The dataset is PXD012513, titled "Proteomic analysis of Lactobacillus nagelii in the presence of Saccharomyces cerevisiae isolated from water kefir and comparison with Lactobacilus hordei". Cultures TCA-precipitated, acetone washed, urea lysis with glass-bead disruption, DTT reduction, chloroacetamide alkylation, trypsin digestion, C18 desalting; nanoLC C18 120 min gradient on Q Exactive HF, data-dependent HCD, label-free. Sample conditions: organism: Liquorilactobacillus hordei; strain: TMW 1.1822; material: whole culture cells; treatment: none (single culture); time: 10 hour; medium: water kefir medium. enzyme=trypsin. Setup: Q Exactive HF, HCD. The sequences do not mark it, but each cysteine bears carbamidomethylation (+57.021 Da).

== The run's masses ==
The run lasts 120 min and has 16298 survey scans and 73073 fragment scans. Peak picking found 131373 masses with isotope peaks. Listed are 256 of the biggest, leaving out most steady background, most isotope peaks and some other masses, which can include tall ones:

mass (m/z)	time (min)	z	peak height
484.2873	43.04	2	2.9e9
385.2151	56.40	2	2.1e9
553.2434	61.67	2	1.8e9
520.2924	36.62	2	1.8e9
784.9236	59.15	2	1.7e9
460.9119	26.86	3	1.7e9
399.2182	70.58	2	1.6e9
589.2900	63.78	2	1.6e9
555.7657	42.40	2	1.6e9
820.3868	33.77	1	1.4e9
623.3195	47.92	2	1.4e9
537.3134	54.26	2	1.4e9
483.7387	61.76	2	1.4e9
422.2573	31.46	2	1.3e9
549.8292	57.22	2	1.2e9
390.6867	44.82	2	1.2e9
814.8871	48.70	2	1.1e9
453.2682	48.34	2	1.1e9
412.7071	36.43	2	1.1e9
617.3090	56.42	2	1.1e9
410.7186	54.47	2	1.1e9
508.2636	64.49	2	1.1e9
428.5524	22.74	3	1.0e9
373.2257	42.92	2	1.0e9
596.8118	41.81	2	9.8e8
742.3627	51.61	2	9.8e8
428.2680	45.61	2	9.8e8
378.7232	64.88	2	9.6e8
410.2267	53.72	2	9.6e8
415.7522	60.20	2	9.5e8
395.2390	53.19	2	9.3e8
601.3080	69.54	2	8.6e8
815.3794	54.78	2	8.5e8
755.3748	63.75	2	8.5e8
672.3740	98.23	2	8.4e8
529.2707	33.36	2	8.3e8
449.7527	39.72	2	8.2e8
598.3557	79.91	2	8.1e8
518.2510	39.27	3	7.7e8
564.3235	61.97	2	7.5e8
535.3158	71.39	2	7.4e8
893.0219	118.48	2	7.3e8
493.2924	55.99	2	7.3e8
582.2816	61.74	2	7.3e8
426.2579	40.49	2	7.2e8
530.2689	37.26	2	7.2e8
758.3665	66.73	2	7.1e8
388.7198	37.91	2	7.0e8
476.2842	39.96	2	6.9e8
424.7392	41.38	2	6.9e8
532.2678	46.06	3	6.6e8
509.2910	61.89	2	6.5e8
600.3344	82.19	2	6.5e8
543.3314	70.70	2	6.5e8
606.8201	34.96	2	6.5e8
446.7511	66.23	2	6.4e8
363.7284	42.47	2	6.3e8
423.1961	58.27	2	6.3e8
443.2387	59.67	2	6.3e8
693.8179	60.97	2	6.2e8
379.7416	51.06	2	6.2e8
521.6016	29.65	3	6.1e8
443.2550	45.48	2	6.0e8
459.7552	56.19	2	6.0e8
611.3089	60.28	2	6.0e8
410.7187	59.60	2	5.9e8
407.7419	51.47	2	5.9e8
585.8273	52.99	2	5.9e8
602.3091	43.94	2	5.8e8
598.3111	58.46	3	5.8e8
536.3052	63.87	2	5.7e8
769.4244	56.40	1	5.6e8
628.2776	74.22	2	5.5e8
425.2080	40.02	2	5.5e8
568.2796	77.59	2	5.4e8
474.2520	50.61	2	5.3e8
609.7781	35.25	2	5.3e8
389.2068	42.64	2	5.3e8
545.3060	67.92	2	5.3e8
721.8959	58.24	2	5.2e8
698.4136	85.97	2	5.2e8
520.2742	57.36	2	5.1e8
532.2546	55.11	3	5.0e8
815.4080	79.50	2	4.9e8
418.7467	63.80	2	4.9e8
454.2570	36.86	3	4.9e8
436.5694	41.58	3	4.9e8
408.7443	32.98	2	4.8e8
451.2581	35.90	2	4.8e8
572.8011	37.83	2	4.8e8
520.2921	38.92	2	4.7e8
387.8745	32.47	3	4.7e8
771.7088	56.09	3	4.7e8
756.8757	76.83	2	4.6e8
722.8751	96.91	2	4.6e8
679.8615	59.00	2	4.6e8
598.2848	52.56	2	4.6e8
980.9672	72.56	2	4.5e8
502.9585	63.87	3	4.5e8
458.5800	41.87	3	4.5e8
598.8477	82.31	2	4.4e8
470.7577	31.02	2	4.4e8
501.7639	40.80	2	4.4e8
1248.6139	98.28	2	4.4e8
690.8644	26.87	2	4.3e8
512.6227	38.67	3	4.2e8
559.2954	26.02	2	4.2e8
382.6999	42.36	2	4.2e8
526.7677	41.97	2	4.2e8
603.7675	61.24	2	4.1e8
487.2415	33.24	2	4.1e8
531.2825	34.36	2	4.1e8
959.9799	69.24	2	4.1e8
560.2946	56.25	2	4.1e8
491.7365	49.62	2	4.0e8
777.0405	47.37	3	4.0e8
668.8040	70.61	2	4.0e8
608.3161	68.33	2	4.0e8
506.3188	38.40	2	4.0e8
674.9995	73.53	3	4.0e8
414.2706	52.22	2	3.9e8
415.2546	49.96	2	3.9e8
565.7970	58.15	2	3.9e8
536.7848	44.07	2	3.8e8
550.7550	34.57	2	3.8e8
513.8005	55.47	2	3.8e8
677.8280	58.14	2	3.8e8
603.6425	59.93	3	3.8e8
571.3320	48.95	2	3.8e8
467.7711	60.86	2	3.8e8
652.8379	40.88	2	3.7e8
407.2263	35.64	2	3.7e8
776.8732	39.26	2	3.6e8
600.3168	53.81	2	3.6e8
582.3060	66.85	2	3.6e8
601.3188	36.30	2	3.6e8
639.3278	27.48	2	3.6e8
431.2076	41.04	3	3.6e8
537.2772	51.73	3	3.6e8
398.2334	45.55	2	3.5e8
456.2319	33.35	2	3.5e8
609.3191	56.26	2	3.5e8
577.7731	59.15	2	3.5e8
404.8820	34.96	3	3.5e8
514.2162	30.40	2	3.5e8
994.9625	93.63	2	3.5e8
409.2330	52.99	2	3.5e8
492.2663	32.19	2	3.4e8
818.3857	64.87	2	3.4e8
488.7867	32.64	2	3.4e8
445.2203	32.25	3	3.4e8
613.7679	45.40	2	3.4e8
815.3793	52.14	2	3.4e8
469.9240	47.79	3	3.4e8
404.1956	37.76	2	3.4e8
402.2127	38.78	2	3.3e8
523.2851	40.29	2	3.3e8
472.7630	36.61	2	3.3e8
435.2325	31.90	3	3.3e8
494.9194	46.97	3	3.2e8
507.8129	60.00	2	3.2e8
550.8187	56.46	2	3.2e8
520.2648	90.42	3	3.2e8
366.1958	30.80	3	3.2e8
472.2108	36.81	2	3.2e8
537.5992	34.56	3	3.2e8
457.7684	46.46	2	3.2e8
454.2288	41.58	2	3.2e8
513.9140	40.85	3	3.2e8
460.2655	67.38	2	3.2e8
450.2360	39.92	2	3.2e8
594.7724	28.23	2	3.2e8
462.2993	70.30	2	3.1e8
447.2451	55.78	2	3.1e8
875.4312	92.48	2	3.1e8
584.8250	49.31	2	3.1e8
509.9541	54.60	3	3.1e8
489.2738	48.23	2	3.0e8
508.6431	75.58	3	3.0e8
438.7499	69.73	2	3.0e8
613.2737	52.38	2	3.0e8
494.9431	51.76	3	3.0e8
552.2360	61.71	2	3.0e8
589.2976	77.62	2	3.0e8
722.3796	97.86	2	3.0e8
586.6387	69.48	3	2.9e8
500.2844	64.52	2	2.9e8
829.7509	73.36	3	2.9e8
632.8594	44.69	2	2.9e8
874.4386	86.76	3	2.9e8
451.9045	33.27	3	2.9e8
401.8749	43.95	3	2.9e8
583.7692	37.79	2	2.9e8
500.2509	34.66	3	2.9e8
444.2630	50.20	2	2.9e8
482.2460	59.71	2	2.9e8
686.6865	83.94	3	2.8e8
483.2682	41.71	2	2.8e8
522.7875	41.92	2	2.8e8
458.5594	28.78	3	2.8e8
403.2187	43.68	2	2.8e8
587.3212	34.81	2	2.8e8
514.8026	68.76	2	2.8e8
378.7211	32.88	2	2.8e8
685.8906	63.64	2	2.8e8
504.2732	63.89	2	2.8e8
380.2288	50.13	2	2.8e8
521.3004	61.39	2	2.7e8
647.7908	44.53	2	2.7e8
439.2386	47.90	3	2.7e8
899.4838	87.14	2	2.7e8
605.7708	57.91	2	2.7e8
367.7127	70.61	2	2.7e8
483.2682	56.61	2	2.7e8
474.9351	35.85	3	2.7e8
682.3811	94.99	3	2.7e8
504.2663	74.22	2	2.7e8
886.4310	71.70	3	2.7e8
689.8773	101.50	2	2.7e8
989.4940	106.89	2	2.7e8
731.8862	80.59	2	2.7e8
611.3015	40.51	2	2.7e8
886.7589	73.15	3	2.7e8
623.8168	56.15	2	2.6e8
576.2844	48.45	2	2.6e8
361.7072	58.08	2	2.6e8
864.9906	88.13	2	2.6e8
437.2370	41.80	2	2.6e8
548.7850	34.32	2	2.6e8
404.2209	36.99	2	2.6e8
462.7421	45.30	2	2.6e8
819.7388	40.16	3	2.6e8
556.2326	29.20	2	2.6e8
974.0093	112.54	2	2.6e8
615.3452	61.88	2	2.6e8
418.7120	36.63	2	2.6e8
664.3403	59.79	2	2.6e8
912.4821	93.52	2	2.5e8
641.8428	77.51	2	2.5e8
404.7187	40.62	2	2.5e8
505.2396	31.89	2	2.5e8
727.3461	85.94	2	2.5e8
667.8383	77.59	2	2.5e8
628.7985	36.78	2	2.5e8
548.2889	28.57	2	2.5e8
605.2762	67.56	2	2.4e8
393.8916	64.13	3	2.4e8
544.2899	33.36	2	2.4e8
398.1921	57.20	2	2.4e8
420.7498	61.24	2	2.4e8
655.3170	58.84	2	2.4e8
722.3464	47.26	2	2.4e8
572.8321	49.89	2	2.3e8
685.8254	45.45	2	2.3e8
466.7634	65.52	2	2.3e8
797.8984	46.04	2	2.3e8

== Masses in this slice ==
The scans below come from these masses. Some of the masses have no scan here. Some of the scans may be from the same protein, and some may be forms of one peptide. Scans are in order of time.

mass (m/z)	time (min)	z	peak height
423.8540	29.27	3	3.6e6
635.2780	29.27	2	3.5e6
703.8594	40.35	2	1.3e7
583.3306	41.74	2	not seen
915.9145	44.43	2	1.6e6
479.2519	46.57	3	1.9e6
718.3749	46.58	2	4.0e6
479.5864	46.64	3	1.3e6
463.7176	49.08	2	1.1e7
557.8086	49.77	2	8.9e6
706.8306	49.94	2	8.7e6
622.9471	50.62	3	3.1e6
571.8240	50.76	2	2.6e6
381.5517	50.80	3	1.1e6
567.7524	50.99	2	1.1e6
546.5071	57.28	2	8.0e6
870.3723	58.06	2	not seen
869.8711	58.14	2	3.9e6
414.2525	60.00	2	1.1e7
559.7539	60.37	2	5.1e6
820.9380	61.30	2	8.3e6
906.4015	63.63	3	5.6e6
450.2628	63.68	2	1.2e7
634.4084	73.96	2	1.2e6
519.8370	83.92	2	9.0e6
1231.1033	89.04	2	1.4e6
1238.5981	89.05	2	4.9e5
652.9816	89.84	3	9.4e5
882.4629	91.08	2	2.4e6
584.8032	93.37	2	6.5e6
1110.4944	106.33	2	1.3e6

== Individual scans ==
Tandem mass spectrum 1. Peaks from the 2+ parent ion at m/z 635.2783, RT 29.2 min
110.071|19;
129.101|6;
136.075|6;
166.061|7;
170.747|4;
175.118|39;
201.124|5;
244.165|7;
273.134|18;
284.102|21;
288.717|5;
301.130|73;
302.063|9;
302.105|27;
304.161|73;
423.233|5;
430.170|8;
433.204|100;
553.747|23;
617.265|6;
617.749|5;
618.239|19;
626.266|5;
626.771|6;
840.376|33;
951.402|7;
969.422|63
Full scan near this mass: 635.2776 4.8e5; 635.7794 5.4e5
Candidate peptides:
1. YHETNSDFTR, 99%
Fragment annotation: immonium H (110.071), immonium Y (136.075), y1 (175.118), a2 (273.134), b2 (301.130), y3 (423.233), b3 (430.170), y9^2 (553.747), precursor-18^2 (626.266), precursor-18^2 M+1 (626.771), y7 (840.376), y8 (969.422)

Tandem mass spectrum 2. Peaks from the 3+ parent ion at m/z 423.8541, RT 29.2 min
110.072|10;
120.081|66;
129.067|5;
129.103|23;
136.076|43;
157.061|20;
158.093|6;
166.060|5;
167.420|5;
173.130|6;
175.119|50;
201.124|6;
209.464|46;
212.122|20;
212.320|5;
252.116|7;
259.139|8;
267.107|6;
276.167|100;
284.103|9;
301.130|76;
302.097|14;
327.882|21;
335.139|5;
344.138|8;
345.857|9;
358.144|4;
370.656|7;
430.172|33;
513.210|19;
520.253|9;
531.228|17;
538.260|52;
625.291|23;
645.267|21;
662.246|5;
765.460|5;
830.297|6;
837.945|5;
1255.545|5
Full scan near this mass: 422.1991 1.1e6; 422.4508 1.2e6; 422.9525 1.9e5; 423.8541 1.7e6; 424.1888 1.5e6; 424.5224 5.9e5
Same neutral mass as scan 1, at another charge and at about the same time. Shared peaks include scan 1's b2, b3 and y1.
Candidate peptides:
1. YHETNSDFTR, 99%
Fragment annotation: immonium H (110.072), immonium F (120.081), immonium Y (136.076), y1-17 (158.093), y1 (175.119), y3^2 (212.122), y2-17 (259.139), HE internal (267.107), y2 (276.167), b2 (301.130), b3 (430.172), b4-18 (513.210), y4-18 (520.253), y4 (538.260), y5 (625.291), b5 (645.267), b7-17 (830.297)

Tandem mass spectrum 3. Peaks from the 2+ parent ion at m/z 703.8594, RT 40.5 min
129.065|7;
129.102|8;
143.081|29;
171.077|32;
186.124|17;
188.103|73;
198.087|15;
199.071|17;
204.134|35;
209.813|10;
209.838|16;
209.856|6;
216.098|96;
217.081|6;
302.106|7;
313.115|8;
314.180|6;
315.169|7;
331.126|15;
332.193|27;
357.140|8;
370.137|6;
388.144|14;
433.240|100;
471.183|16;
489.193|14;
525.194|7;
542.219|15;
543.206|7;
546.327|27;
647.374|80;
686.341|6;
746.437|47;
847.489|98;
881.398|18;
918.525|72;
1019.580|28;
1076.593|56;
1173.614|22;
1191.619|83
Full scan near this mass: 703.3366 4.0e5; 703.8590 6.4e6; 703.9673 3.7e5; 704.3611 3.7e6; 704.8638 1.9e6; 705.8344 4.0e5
Candidate peptides:
1. NTDGTATVTITQGK, 99%
Fragment annotation: y1-18 (129.102), y2-18 (186.124), a2 (188.103), b2-18 (198.087), b2-17 (199.071), y2 (204.134), b2 (216.098), TD internal (217.081), b3-18 (313.115), y3-18 (314.180), y3-17 (315.169), b3 (331.126), y3 (332.193), b4-18 (370.137), b4 (388.144), y4 (433.240), b5-18 (471.183), b5 (489.193), b6-18 (542.219), b6-17 (543.206), y5 (546.327), y6 (647.374), y7 (746.437), y8 (847.489), y9 (918.525), y10 (1019.580), y11 (1076.593), y12-18 (1173.614), y12 (1191.619)

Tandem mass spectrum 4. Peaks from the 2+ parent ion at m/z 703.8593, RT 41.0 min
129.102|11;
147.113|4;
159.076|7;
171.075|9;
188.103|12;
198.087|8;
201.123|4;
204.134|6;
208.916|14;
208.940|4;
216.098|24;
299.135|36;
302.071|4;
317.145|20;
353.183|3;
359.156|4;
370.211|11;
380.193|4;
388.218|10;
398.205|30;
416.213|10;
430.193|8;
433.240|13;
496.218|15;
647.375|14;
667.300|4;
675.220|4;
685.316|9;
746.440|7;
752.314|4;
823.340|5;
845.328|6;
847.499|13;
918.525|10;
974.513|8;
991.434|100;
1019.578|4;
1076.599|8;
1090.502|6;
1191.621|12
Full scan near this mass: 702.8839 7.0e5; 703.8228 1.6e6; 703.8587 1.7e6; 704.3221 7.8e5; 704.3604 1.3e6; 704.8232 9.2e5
Same precursor as scan 3 and at about the same time. Shared peaks include scan 3's y2, y4, y6, y7, y9, y10, y11 and y12.
Candidate peptides:
1. NTDGTATVTITQGK, 99%
Fragment annotation: y1-18 (129.102), y1 (147.113), a2 (188.103), b2-18 (198.087), y2 (204.134), b2 (216.098), y4-17 (416.213), y4 (433.240), y6 (647.375), y7 (746.440), y9 (918.525), y10 (1019.578), y11 (1076.599), y12 (1191.621)

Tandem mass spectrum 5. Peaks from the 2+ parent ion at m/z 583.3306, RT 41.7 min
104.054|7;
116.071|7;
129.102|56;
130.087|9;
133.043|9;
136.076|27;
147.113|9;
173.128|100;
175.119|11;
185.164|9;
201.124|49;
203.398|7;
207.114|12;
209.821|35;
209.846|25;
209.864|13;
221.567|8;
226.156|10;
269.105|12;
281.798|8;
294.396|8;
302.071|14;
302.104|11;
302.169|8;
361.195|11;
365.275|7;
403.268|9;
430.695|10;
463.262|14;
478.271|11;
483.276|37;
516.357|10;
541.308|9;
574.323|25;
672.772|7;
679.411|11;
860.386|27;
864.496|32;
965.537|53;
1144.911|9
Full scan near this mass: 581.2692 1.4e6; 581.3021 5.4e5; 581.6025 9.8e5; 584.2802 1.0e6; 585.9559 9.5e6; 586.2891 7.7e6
Candidate peptides:
1. SLTGQYLAGKK, 99%
Fragment annotation: y1-18 (129.102), y1-17 (130.087), immonium Y (136.076), y1 (147.113), a2 (173.128), b2 (201.124), b3 (302.169), y4 (403.268), y9^2 (483.276), y5 (516.357), precursor-18^2 (574.323), y6 (679.411), y8 (864.496), y9 (965.537)

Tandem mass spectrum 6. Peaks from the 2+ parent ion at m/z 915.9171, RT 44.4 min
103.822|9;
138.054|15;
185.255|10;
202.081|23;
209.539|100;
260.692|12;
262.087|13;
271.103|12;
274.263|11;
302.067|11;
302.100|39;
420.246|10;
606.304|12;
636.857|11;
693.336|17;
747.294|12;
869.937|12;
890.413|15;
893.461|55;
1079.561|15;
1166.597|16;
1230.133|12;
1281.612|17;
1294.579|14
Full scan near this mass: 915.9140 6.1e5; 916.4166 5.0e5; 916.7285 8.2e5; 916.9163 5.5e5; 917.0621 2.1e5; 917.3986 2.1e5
Candidate peptides:
1. NSSSSSDSSVSLSADSSVK, 90%
Fragment annotation: b2 (202.081), b3-18 (271.103), y4 (420.246), y6 (606.304), y7 (693.336), y9 (893.461), y11 (1079.561), y12 (1166.597), y13 (1281.612)

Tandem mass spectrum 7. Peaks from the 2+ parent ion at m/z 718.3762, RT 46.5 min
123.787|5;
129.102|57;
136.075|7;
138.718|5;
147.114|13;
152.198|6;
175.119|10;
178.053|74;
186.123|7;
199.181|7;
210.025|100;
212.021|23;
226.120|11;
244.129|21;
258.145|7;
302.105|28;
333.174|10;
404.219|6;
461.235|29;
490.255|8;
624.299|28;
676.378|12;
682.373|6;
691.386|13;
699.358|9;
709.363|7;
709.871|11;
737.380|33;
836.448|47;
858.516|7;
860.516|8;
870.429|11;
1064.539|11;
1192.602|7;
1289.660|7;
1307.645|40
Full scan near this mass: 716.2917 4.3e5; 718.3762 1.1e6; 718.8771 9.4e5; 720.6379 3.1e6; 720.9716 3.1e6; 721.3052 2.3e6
Candidate peptides:
1. KDQEVVLYGAGEK, 99%
Fragment annotation: y1-18 (129.102), immonium Y (136.075), y1 (147.114), b2-18 (226.120), b2 (244.129), y2-18 (258.145), y3 (333.174), y4 (404.219), y5 (461.235), y6 (624.299), b6 (699.358), precursor-18^2 (709.363), precursor-17^2 (709.871), y7 (737.380), y8 (836.448), y11 (1192.602), b12 (1289.660), y12 (1307.645)

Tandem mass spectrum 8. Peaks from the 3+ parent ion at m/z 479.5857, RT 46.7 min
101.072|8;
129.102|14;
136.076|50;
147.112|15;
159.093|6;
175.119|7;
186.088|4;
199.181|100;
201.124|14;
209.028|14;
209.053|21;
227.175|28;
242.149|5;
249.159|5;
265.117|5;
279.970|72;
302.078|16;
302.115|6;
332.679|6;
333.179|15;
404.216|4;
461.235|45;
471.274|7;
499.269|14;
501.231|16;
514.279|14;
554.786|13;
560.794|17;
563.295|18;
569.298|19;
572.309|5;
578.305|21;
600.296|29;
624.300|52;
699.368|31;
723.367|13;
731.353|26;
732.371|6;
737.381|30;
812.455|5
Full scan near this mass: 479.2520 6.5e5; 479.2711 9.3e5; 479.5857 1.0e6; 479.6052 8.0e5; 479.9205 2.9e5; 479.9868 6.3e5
Candidate peptides:
1. KDQEVVLYGAGEK selected as M+1, 99%
Fragment annotation: immonium Q (101.072), y1-18 (129.102), immonium Y (136.076), y1 (147.112), GAG internal (186.088), y3 (333.179), y4 (404.216), y5 (461.235), b4 (501.231), b5 (600.296), y6 (624.300), b6 (699.368), y7 (737.381), b7 (812.455)

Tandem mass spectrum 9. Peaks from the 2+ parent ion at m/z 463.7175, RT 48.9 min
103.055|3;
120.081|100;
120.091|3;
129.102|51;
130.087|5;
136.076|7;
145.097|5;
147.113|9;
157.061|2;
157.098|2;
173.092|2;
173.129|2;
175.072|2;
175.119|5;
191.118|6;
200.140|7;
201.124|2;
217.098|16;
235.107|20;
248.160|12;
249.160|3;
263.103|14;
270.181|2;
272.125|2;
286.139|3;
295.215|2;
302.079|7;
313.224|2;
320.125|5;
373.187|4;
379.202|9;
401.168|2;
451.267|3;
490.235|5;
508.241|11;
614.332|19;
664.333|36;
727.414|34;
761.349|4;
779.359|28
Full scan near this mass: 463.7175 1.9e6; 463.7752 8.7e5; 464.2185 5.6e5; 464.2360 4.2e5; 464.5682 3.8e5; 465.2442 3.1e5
Candidate peptides:
1. FDGVEMTK, 99%
Fragment annotation: immonium F (120.081), y1-18 (129.102), y1-17 (130.087), y1 (147.113), GV internal (157.098), a2 (235.107), y2 (248.160), b2 (263.103), DGV internal (272.125), GVE internal (286.139), b3 (320.125), y3 (379.202), DGVE internal (401.168), y4-18 (490.235), y4 (508.241), y6 (664.333), y7-18 (761.349), y7 (779.359)
Probably mixed in: AKLYYLR (2+, m/z 463.78): y1 (175.119), b2 (200.140), b3 (313.224), y3 (451.267), y4 (614.332), y5 (727.414)

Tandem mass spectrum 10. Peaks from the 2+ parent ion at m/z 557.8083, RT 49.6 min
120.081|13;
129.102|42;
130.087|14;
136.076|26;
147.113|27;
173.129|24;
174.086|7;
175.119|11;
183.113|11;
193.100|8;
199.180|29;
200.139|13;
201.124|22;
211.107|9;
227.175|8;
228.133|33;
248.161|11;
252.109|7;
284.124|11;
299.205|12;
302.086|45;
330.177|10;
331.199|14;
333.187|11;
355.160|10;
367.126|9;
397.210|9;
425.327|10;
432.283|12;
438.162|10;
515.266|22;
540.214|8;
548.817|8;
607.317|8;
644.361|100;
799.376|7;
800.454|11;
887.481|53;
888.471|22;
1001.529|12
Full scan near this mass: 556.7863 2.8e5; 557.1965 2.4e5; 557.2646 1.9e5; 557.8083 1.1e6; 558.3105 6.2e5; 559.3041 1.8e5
Candidate peptides:
1. INSGVPDAITK, 99%
Fragment annotation: y1-18 (129.102), y1-17 (130.087), y1 (147.113), a2 (200.139), b2-17 (211.107), b2 (228.133), y2 (248.161), PDA internal (284.124), b4-17 (355.160), PDAI internal (397.210), y4 (432.283), y6 (644.361), y8 (800.454), y9 (887.481), y10 (1001.529)

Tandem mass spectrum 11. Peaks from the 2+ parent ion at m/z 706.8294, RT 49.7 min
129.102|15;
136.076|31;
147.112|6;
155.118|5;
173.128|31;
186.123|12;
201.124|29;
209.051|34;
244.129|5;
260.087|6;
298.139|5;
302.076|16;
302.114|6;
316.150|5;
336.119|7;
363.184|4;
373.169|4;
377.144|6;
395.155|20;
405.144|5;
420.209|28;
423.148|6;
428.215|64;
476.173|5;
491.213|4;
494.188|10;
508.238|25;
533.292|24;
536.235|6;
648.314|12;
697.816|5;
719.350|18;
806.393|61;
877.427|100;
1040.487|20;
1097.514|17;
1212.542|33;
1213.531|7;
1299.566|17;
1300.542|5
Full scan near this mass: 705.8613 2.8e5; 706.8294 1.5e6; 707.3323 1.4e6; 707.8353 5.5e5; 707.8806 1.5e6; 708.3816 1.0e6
Candidate peptides:
1. LSDGYASADIGSEK, 99%
Fragment annotation: y1-18 (129.102), immonium Y (136.076), y1 (147.112), a2 (173.128), b2 (201.124), SDG internal (260.087), b3-18 (298.139), b3 (316.150), DGY internal (336.119), y3 (363.184), b4 (373.169), y4 (420.209), SDGY internal (423.148), a5 (508.238), y5 (533.292), b5 (536.235), y6 (648.314), precursor-18^2 (697.816), y7 (719.350), y8 (806.393), y9 (877.427), y10 (1040.487), y11 (1097.514), y12 (1212.542), y13 (1299.566)

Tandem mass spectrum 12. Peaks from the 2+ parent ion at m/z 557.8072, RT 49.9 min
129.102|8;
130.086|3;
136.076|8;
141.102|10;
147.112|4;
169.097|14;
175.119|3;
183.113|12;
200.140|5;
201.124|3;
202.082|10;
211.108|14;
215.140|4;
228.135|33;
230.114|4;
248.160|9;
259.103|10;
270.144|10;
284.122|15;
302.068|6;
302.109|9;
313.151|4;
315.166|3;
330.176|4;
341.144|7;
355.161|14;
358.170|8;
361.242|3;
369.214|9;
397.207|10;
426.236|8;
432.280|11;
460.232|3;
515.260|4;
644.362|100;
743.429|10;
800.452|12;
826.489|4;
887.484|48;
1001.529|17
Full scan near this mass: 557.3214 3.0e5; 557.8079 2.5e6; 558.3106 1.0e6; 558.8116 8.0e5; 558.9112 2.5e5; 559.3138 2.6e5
Same precursor as scan 10 and at about the same time. Recurring here: scan 10's b2, y1, y2, y4, y6, y8, y9 and y10.
Candidate peptides:
1. INSGVPDAITK, 99%
Fragment annotation: y1-18 (129.102), y1-17 (130.086), y1 (147.112), a2 (200.140), NS internal (202.082), b2-17 (211.108), IT internal (215.140), b2 (228.135), y2 (248.160), NSG internal (259.103), PDA internal (284.122), b3 (315.166), b4-17 (355.161), NSGV internal (358.170), y3 (361.242), PDAI internal (397.207), y4 (432.280), y6 (644.362), y7 (743.429), y8 (800.452), y9 (887.484), y10 (1001.529)

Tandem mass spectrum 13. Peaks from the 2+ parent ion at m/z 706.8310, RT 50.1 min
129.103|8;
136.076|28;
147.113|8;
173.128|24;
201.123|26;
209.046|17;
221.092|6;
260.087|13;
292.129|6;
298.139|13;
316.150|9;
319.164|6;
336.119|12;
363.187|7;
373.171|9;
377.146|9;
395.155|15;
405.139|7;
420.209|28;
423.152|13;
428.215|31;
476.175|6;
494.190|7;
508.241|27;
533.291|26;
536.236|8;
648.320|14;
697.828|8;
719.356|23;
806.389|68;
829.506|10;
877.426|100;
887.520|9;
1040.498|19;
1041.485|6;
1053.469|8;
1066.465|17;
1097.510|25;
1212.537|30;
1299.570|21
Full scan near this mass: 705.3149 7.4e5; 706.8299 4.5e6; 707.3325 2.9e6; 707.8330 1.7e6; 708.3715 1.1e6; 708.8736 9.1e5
Same precursor as scan 11 and at about the same time. Shared peaks include that scan's y6, y7, y8, y9, y10, y11, y12 and y13.
Candidate peptides:
1. LSDGYASADIGSEK, 99%
Fragment annotation: y1-18 (129.103), immonium Y (136.076), y1 (147.113), a2 (173.128), b2 (201.123), GY internal (221.092), SDG internal (260.087), GYA internal (292.129), b3-18 (298.139), b3 (316.150), DGY internal (336.119), y3 (363.187), b4 (373.171), y4 (420.209), SDGY internal (423.152), a5 (508.241), y5 (533.291), b5 (536.236), y6 (648.320), precursor-18^2 (697.828), y7 (719.356), y8 (806.389), y9 (877.426), y10 (1040.498), y11 (1097.510), y12 (1212.537), y13 (1299.570)

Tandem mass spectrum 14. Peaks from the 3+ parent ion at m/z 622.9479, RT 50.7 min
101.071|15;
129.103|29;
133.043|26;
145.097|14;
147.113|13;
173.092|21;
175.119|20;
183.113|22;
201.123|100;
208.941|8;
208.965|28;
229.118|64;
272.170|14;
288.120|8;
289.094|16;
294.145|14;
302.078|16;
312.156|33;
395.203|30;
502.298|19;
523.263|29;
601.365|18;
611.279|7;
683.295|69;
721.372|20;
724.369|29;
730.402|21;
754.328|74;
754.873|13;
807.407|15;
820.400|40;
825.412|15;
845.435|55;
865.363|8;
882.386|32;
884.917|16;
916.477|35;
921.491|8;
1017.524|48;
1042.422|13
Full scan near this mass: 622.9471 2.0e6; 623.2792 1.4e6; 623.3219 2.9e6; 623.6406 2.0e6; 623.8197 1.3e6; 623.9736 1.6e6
Candidate peptides:
1. KYMTSLTCQACQGYR, 99%
Fragment annotation: immonium Q (101.071), immonium C(cam) (133.043), y1 (175.119), y3 (395.203), y4 (523.263), b5 (611.279), y5 (683.295), b6 (724.369), y6 (754.328), b7-18 (807.407), b7 (825.412), y7-17 (865.363), y7 (882.386), y8 (1042.422)
Probably mixed in: EVTADEVNAAVK (2+, m/z 623.32): y1 (147.113), b2 (229.118), y5 (502.298), y6 (601.365), y8 (845.435), y9 (916.477), y10 (1017.524)

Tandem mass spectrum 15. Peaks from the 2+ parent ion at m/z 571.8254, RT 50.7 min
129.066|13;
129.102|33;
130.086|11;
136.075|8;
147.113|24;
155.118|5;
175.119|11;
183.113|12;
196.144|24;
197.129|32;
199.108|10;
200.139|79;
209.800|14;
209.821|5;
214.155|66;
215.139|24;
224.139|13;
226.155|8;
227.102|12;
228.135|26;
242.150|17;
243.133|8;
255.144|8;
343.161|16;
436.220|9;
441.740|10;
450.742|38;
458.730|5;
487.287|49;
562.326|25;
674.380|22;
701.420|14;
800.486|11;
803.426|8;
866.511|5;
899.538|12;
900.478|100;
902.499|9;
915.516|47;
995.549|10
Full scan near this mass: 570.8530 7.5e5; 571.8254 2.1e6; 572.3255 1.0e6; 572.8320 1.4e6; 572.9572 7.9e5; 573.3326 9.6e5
Candidate peptides:
1. NIDVTIPKDK, 99%
Fragment annotation: y1-18 (129.102), y1-17 (130.086), y1 (147.113), a2 (200.139), b2 (228.135), b3 (343.161), y4 (487.287), y6 (701.420), y7 (800.486), y8 (915.516)

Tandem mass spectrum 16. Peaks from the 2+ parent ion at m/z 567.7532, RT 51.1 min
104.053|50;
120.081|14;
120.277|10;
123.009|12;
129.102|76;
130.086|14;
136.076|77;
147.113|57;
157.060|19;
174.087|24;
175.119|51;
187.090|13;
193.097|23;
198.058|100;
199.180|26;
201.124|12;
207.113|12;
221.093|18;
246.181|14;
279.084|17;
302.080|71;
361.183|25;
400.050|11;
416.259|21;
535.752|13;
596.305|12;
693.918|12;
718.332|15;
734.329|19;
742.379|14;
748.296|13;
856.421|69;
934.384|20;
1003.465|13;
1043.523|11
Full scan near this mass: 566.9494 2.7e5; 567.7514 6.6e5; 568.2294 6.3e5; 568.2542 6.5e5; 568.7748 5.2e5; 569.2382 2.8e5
Candidate peptides:
1. MM[+15.9949]NYMTTVK, 70%
2. M[+15.9949]MNYMTTVK, 25%
Fragment annotation (top candidate): immonium M (104.053), y1-18 (129.102), y1-17 (130.086), immonium Y (136.076), y1 (147.113), y2 (246.181), b2 (279.084), precursor-64^2 (535.752), y6 (742.379), y7 (856.421), y8 (1003.465)

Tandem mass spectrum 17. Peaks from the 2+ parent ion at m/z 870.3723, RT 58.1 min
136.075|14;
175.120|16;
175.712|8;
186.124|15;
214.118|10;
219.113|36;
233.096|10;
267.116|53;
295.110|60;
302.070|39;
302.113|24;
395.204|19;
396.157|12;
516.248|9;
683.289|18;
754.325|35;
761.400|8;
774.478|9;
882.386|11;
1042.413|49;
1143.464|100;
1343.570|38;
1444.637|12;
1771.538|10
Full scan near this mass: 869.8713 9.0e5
Candidate peptides:
1. YMTSLTCQACQGYR selected as M+1, 99%
Fragment annotation: immonium Y (136.075), y1 (175.120), MT internal (233.096), a2 (267.116), b2 (295.110), y3 (395.204), b3 (396.157), y5 (683.289), y6 (754.325), y7 (882.386), y8 (1042.413), y9 (1143.464), y11 (1343.570), y12 (1444.637)

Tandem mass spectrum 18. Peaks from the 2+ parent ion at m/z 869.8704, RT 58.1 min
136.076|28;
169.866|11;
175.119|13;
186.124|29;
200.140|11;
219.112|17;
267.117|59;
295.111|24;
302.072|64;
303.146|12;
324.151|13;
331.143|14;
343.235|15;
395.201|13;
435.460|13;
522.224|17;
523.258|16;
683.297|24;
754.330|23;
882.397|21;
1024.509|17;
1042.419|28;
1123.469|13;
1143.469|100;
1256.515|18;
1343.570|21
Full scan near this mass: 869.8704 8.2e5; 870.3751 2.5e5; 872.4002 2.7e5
Relative to scan 14, the neutral mass is about 128.10 Da lighter. The peaks in common include that scan's y1, y3, y4, y5, y6, y7 and y8.
Candidate peptides:
1. YMTSLTCQACQGYR, 99%
Fragment annotation: immonium Y (136.076), y1 (175.119), a2 (267.117), b2 (295.111), y3 (395.201), y4 (523.258), y5 (683.297), y6 (754.330), y7 (882.397), y8 (1042.419), y9 (1143.469), y11 (1343.570)

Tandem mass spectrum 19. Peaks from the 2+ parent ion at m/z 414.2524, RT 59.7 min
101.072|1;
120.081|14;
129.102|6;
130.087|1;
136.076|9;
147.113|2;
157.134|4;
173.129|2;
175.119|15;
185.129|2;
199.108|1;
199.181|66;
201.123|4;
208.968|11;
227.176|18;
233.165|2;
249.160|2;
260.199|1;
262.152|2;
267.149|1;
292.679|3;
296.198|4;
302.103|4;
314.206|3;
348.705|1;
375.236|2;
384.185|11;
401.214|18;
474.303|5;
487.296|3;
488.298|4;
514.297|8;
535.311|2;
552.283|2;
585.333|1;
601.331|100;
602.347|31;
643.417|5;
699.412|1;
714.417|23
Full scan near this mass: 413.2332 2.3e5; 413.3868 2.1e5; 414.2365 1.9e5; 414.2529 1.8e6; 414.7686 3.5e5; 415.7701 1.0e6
Candidate peptides:
1. ILSLPER, 99%
Fragment annotation: LS-28 internal (173.129), y1 (175.119), a2 (199.181), LS internal (201.123), b2 (227.176), b3-18 (296.198), b3 (314.206), y6-18^2 (348.705), y3-17 (384.185), y3 (401.214), y4 (514.297), y5 (601.331), y6 (714.417)

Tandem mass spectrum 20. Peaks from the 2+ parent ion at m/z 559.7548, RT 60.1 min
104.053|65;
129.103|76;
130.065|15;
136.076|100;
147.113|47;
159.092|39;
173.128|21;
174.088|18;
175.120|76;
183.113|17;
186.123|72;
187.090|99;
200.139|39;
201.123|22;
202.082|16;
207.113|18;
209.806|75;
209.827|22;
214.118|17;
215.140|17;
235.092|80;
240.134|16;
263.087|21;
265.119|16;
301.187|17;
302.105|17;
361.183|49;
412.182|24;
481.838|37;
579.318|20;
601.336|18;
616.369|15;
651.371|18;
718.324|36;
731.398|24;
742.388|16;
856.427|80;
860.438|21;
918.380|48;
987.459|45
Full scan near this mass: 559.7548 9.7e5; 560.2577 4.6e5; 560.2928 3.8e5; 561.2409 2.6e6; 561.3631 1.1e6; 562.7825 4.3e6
Candidate peptides:
1. MMNYMTTVK, 99%
Fragment annotation: immonium M (104.053), y1-18 (129.103), immonium Y (136.076), y1 (147.113), a2 (235.092), b2 (263.087), y5 (579.318), y6 (742.388), y7 (856.427), y8 (987.459)

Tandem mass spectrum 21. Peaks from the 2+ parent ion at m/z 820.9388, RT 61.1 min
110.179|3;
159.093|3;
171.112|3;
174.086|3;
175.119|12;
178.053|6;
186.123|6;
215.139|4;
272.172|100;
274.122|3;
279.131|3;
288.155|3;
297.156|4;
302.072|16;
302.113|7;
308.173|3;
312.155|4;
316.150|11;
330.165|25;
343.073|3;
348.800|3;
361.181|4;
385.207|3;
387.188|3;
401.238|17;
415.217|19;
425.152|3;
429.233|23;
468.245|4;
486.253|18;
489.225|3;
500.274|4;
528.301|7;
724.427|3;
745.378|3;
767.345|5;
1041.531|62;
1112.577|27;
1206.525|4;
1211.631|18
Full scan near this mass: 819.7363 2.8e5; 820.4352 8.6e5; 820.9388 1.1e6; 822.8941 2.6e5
Candidate peptides:
1. ITDVVAPAQAVSTDPR selected as M+1, 99%
Fragment annotation: VA internal (171.112), y1 (175.119), b2 (215.139), y2 (272.172), VST internal (288.155), PAQ internal (297.156), b3-18 (312.155), TDV internal (316.150), b3 (330.165), DVVA internal (385.207), a4 (401.238), TDVV internal (415.217), b4 (429.233), b5 (528.301), y7 (745.378), y10 (1041.531), y11 (1112.577), y12 (1211.631)

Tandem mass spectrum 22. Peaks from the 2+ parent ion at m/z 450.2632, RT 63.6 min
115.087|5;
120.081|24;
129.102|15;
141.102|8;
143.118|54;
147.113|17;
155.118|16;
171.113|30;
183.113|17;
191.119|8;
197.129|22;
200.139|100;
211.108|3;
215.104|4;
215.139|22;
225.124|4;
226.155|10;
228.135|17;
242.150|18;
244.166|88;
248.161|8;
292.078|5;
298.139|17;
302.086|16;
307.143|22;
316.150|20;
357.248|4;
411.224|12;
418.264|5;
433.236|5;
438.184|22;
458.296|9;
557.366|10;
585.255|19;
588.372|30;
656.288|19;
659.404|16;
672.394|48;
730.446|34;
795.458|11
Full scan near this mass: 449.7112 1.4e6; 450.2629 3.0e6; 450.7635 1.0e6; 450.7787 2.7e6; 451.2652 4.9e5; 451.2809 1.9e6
Relative to scan 15, this peptide measures about 243.12 Da lighter. Shared peaks include that scan's b2 and y1. Moved by the same mass: scan 15's y4 to 244.166 (y2 here), y6 to 458.296 (y4 here), y7 to 557.366 (y5 here), y8 to 672.394 (y6 here).
Candidate peptides:
1. NIDVTIPK, 99%
Fragment annotation: y1-18 (129.102), y1 (147.113), a2 (200.139), b2-17 (211.108), y2-18 (226.155), b2 (228.135), y2 (244.166), DVT-18 internal (298.139), DVT internal (316.150), y3 (357.248), y4 (458.296), y5 (557.366), y6 (672.394)
Probably mixed in: GLAAGLGITK (2+, m/z 450.78): b2 (171.113), b3 (242.150), y2 (248.161), y4 (418.264), y6 (588.372), y7 (659.404), y8 (730.446)

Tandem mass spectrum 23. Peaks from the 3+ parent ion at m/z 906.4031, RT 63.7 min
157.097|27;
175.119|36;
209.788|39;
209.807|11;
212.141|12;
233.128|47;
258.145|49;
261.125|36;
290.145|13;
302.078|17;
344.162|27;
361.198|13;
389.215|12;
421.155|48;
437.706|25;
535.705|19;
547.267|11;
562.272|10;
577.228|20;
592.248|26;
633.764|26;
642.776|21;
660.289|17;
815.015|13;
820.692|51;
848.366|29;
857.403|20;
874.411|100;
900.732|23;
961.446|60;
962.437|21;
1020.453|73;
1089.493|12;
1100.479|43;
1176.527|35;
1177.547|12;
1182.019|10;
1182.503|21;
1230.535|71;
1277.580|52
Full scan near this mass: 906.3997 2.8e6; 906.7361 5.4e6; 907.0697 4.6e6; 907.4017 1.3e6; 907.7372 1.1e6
Candidate peptides:
1. VGTPYCPNDGHEITSQSPEQMVDR, 99%
Fragment annotation: b2 (157.097), y1 (175.119), PY-28 internal (233.128), b3 (258.145), PY internal (261.125), y2 (290.145), y3 (389.215), PYC internal (421.155), y7^2 (437.706), b6-18 (660.289), y21^3 (820.692), y15^2 (857.403), y7 (874.411), precursor-17^3 (900.732), y8 (961.446), y18^2 (1020.453), y9 (1089.493), y19^2 (1100.479), y10 (1176.527), y20^2 (1182.019), y21^2 (1230.535), y11 (1277.580)

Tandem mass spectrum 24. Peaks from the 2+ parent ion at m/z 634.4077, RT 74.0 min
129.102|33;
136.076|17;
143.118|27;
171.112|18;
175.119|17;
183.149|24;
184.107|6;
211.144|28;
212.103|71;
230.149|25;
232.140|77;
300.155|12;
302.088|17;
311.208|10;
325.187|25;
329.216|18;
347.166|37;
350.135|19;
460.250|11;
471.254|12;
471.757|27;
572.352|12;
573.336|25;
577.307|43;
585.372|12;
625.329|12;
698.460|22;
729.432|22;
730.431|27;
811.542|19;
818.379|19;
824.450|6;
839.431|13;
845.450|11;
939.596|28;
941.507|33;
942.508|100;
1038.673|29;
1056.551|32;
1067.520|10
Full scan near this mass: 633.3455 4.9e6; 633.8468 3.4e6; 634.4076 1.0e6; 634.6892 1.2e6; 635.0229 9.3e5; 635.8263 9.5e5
Candidate peptides:
1. TKVQILSPIIR, 99%
Fragment annotation: y1 (175.119), b2 (230.149), b3-18 (311.208), b3 (329.216), y5 (585.372), y6 (698.460), y7 (811.542), y8 (939.596), y9 (1038.673)

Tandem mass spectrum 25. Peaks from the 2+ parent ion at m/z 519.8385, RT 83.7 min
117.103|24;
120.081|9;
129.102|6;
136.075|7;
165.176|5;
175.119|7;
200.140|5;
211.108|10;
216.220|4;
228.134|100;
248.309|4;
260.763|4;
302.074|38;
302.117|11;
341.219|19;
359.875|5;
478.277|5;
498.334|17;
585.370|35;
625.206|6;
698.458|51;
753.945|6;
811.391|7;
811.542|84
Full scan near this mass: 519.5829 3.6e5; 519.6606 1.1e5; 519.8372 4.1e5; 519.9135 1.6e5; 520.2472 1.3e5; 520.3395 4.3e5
Relative to scan 24, this peptide measures about 229.14 Da lighter. The peaks in common include scan 24's y1, y5, y6 and y7.
Candidate peptides:
1. VQILSPIIR, 99%
Fragment annotation: y1 (175.119), a2 (200.140), b2-17 (211.108), b2 (228.134), b3 (341.219), y4 (498.334), y5 (585.370), y6 (698.458), y7 (811.542)

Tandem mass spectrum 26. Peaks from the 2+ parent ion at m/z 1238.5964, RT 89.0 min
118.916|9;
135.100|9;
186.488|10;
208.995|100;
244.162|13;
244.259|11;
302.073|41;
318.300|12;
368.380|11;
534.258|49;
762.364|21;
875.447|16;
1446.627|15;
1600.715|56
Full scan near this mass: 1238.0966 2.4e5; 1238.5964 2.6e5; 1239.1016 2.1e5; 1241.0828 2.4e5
Candidate peptides:
1. AADYLIDIGPGAGNDGGQVM[+15.9949]AAGTPK selected as M+1, 60%
Fragment annotation: y2 (244.162), b5 (534.258), b7 (762.364), b8 (875.447), y18 (1600.715)

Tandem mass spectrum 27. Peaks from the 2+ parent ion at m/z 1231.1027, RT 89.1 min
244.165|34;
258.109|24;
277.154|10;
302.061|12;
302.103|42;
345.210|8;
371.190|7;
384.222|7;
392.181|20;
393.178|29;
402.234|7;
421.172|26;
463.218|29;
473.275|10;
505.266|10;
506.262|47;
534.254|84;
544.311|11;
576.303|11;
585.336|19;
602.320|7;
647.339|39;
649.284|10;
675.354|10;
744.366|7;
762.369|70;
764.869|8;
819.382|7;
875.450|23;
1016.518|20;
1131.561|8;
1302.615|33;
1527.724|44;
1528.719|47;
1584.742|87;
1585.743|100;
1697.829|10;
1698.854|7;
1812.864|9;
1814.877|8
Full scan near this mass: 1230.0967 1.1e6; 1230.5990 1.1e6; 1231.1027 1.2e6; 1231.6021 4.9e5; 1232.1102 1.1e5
Candidate peptides:
1. AADYLIDIGPGAGNDGGQVMAAGTPK selected as M+2, 99%
Fragment annotation: y2 (244.165), b3 (258.109), YL internal (277.154), y3 (345.210), y4-18 (384.222), DYL internal (392.181), a4 (393.178), y4 (402.234), b4 (421.172), ADYL internal (463.218), y5 (473.275), DYLI internal (505.266), a5 (506.262), b5 (534.254), y6 (544.311), b6 (647.339), y7 (675.354), b7-18 (744.366), b7 (762.369), b8 (875.450), y11 (1016.518), y12 (1131.561), y14 (1302.615), y17 (1527.724), y17 M+1 (1528.719), y18 (1584.742), y18 M+1 (1585.743), y19 (1697.829), y20 (1812.864)

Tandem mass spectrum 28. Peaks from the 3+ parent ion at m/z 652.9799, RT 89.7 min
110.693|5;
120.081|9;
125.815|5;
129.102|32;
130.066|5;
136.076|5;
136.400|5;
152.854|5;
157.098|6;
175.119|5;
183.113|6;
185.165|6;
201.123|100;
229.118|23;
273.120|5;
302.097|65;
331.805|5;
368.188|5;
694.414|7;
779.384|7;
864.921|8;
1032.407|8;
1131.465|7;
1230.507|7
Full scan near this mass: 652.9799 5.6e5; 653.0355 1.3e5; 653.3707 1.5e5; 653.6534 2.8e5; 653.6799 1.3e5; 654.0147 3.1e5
Candidate peptides:
1. DLGNTLIVVEHDEDTMR, 80%
Fragment annotation: y1 (175.119), a2 (201.123), b2 (229.118), GNT internal (273.120), y13^2 (779.384), y15^2 (864.921), y8 (1032.407), y9 (1131.465)

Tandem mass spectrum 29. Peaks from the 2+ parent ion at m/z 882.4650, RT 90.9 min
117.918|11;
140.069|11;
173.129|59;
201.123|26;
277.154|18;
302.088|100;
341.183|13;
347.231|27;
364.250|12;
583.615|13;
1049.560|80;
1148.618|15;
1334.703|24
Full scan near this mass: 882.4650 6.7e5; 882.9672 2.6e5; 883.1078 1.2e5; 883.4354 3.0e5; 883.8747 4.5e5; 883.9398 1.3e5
Candidate peptides:
1. TVASADAVSGTWTAVLSK, 90%
Fragment annotation: a2 (173.129), b2 (201.123), b4-18 (341.183), y3 (347.231), y10 (1049.560), y11 (1148.618), y13 (1334.703)

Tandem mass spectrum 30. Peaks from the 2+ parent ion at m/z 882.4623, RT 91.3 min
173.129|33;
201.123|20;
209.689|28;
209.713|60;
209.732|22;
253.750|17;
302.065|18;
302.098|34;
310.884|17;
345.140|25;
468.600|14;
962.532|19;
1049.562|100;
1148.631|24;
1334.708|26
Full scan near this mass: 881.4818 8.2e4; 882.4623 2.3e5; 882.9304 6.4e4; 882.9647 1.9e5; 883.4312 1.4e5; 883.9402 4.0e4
The same precursor as scan 29 and at about the same time. The peaks in common include scan 29's b2, y10 and y11.
Candidate peptides:
1. TVASADAVSGTWTAVLSK, 90%
Fragment annotation: a2 (173.129), b2 (201.123), ASAD internal (345.140), y9 (962.532), y10 (1049.562), y11 (1148.631)

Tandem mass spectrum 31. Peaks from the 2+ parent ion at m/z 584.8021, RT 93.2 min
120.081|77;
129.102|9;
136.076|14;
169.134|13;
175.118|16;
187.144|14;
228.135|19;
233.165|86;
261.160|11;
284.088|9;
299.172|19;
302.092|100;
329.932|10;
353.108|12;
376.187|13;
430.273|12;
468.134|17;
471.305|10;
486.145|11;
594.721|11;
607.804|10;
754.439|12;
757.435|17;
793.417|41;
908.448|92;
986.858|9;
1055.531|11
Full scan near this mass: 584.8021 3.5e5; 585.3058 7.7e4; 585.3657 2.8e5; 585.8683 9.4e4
Candidate peptides:
1. LFDSFEAALR, 99%
Fragment annotation: immonium F (120.081), y1 (175.118), a2 (233.165), b2 (261.160), b3 (376.187), y4 (430.273), y7 (793.417), y8 (908.448), y9 (1055.531)

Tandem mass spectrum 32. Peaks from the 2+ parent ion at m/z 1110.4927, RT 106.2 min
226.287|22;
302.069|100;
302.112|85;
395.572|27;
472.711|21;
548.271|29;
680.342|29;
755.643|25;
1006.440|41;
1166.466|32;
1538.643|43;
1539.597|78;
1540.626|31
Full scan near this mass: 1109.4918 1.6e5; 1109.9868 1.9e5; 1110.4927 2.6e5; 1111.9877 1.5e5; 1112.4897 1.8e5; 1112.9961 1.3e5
Candidate peptides:
1. LFSFNAPFGACPECDGLGMK selected as M+2, 60%
Fragment annotation: b6 (680.342), y9 (1006.440), y10 (1166.466), y14 (1538.643)

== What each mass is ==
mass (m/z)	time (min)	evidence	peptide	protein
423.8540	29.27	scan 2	YHETNSDFTR	uvrA
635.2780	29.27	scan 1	YHETNSDFTR	uvrA
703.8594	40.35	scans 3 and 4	NTDGTATVTITQGK	Gram-positive cocci surface proteins LPxTG domain-containing protein (A0A3Q8CCV9)
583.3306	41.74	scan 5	SLTGQYLAGKK	uvrA
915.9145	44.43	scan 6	NSSSSSDSSVSLSADSSVK	Gram-positive cocci surface proteins LPxTG domain-containing protein (A0A3Q8CCV9)
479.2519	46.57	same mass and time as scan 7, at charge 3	KDQEVVLYGAGEK	uvrA
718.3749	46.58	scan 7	KDQEVVLYGAGEK	uvrA
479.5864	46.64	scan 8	KDQEVVLYGAGEK selected as M+1	uvrA
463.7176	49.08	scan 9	FDGVEMTK	Gram-positive cocci surface proteins LPxTG domain-containing protein (A0A3Q8CCV9)
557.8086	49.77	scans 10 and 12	INSGVPDAITK	Gram-positive cocci surface proteins LPxTG domain-containing protein (A0A3Q8CCV9)
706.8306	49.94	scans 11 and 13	LSDGYASADIGSEK	uvrA
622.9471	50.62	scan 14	KYMTSLTCQACQGYR	uvrA
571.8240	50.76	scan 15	NIDVTIPKDK	uvrA
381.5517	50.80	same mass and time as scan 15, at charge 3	NIDVTIPKDK	uvrA
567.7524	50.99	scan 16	MM[+15.9949]NYMTTVK (site uncertain)	Gram-positive cocci surface proteins LPxTG domain-containing protein (A0A3Q8CCV9)
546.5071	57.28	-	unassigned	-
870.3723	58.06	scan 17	YMTSLTCQACQGYR selected as M+1	uvrA
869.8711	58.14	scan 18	YMTSLTCQACQGYR	uvrA
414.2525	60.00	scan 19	ILSLPER	uvrA
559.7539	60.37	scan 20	MMNYMTTVK	Gram-positive cocci surface proteins LPxTG domain-containing protein (A0A3Q8CCV9)
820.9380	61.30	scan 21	ITDVVAPAQAVSTDPR selected as M+1	Gram-positive cocci surface proteins LPxTG domain-containing protein (A0A3Q8CCV9)
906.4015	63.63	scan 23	VGTPYCPNDGHEITSQSPEQMVDR	uvrA
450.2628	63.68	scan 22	NIDVTIPK	uvrA
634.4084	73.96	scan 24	TKVQILSPIIR	uvrA
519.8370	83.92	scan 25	VQILSPIIR	uvrA
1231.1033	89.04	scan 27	AADYLIDIGPGAGNDGGQVMAAGTPK selected as M+2	uvrA
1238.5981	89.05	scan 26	AADYLIDIGPGAGNDGGQVM[+15.9949]AAGTPK selected as M+1 (uncertain)	uvrA, if the peptide is right
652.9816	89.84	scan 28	DLGNTLIVVEHDEDTMR (uncertain)	uvrA, if the peptide is right
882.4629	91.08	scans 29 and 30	TVASADAVSGTWTAVLSK	Gram-positive cocci surface proteins LPxTG domain-containing protein (A0A3Q8CCV9)
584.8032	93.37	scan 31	LFDSFEAALR	uvrA
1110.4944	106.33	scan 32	LFSFNAPFGACPECDGLGMK selected as M+2 (uncertain)	uvrA, if the peptide is right

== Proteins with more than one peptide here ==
- Scans 1, 2, 5, 7, 8, 11, 13, 14, 15, 17, 18, 19, 22, 23, 24, 25, 27 and 31: 14 peptides of UvrABC system protein A (uvrA, A0A3Q8C8Y0, Liquorilactobacillus hordei). These scans cover residues 18-27, 117-158, 219-242, 342-354, 385-394, 399-413, 553-578 and 586-596 of its 943 residues. Scans 26, 28 and 32 may belong here too.
- Scans 3, 4, 6, 9, 10, 12, 16, 20, 21, 29 and 30: 7 peptides of Gram-positive cocci surface proteins LPxTG domain-containing protein (BSQ49_09340, A0A3Q8CCV9, Liquorilactobacillus hordei). These scans cover residues 147-157, 269-317 and 375-409 of its 452 residues.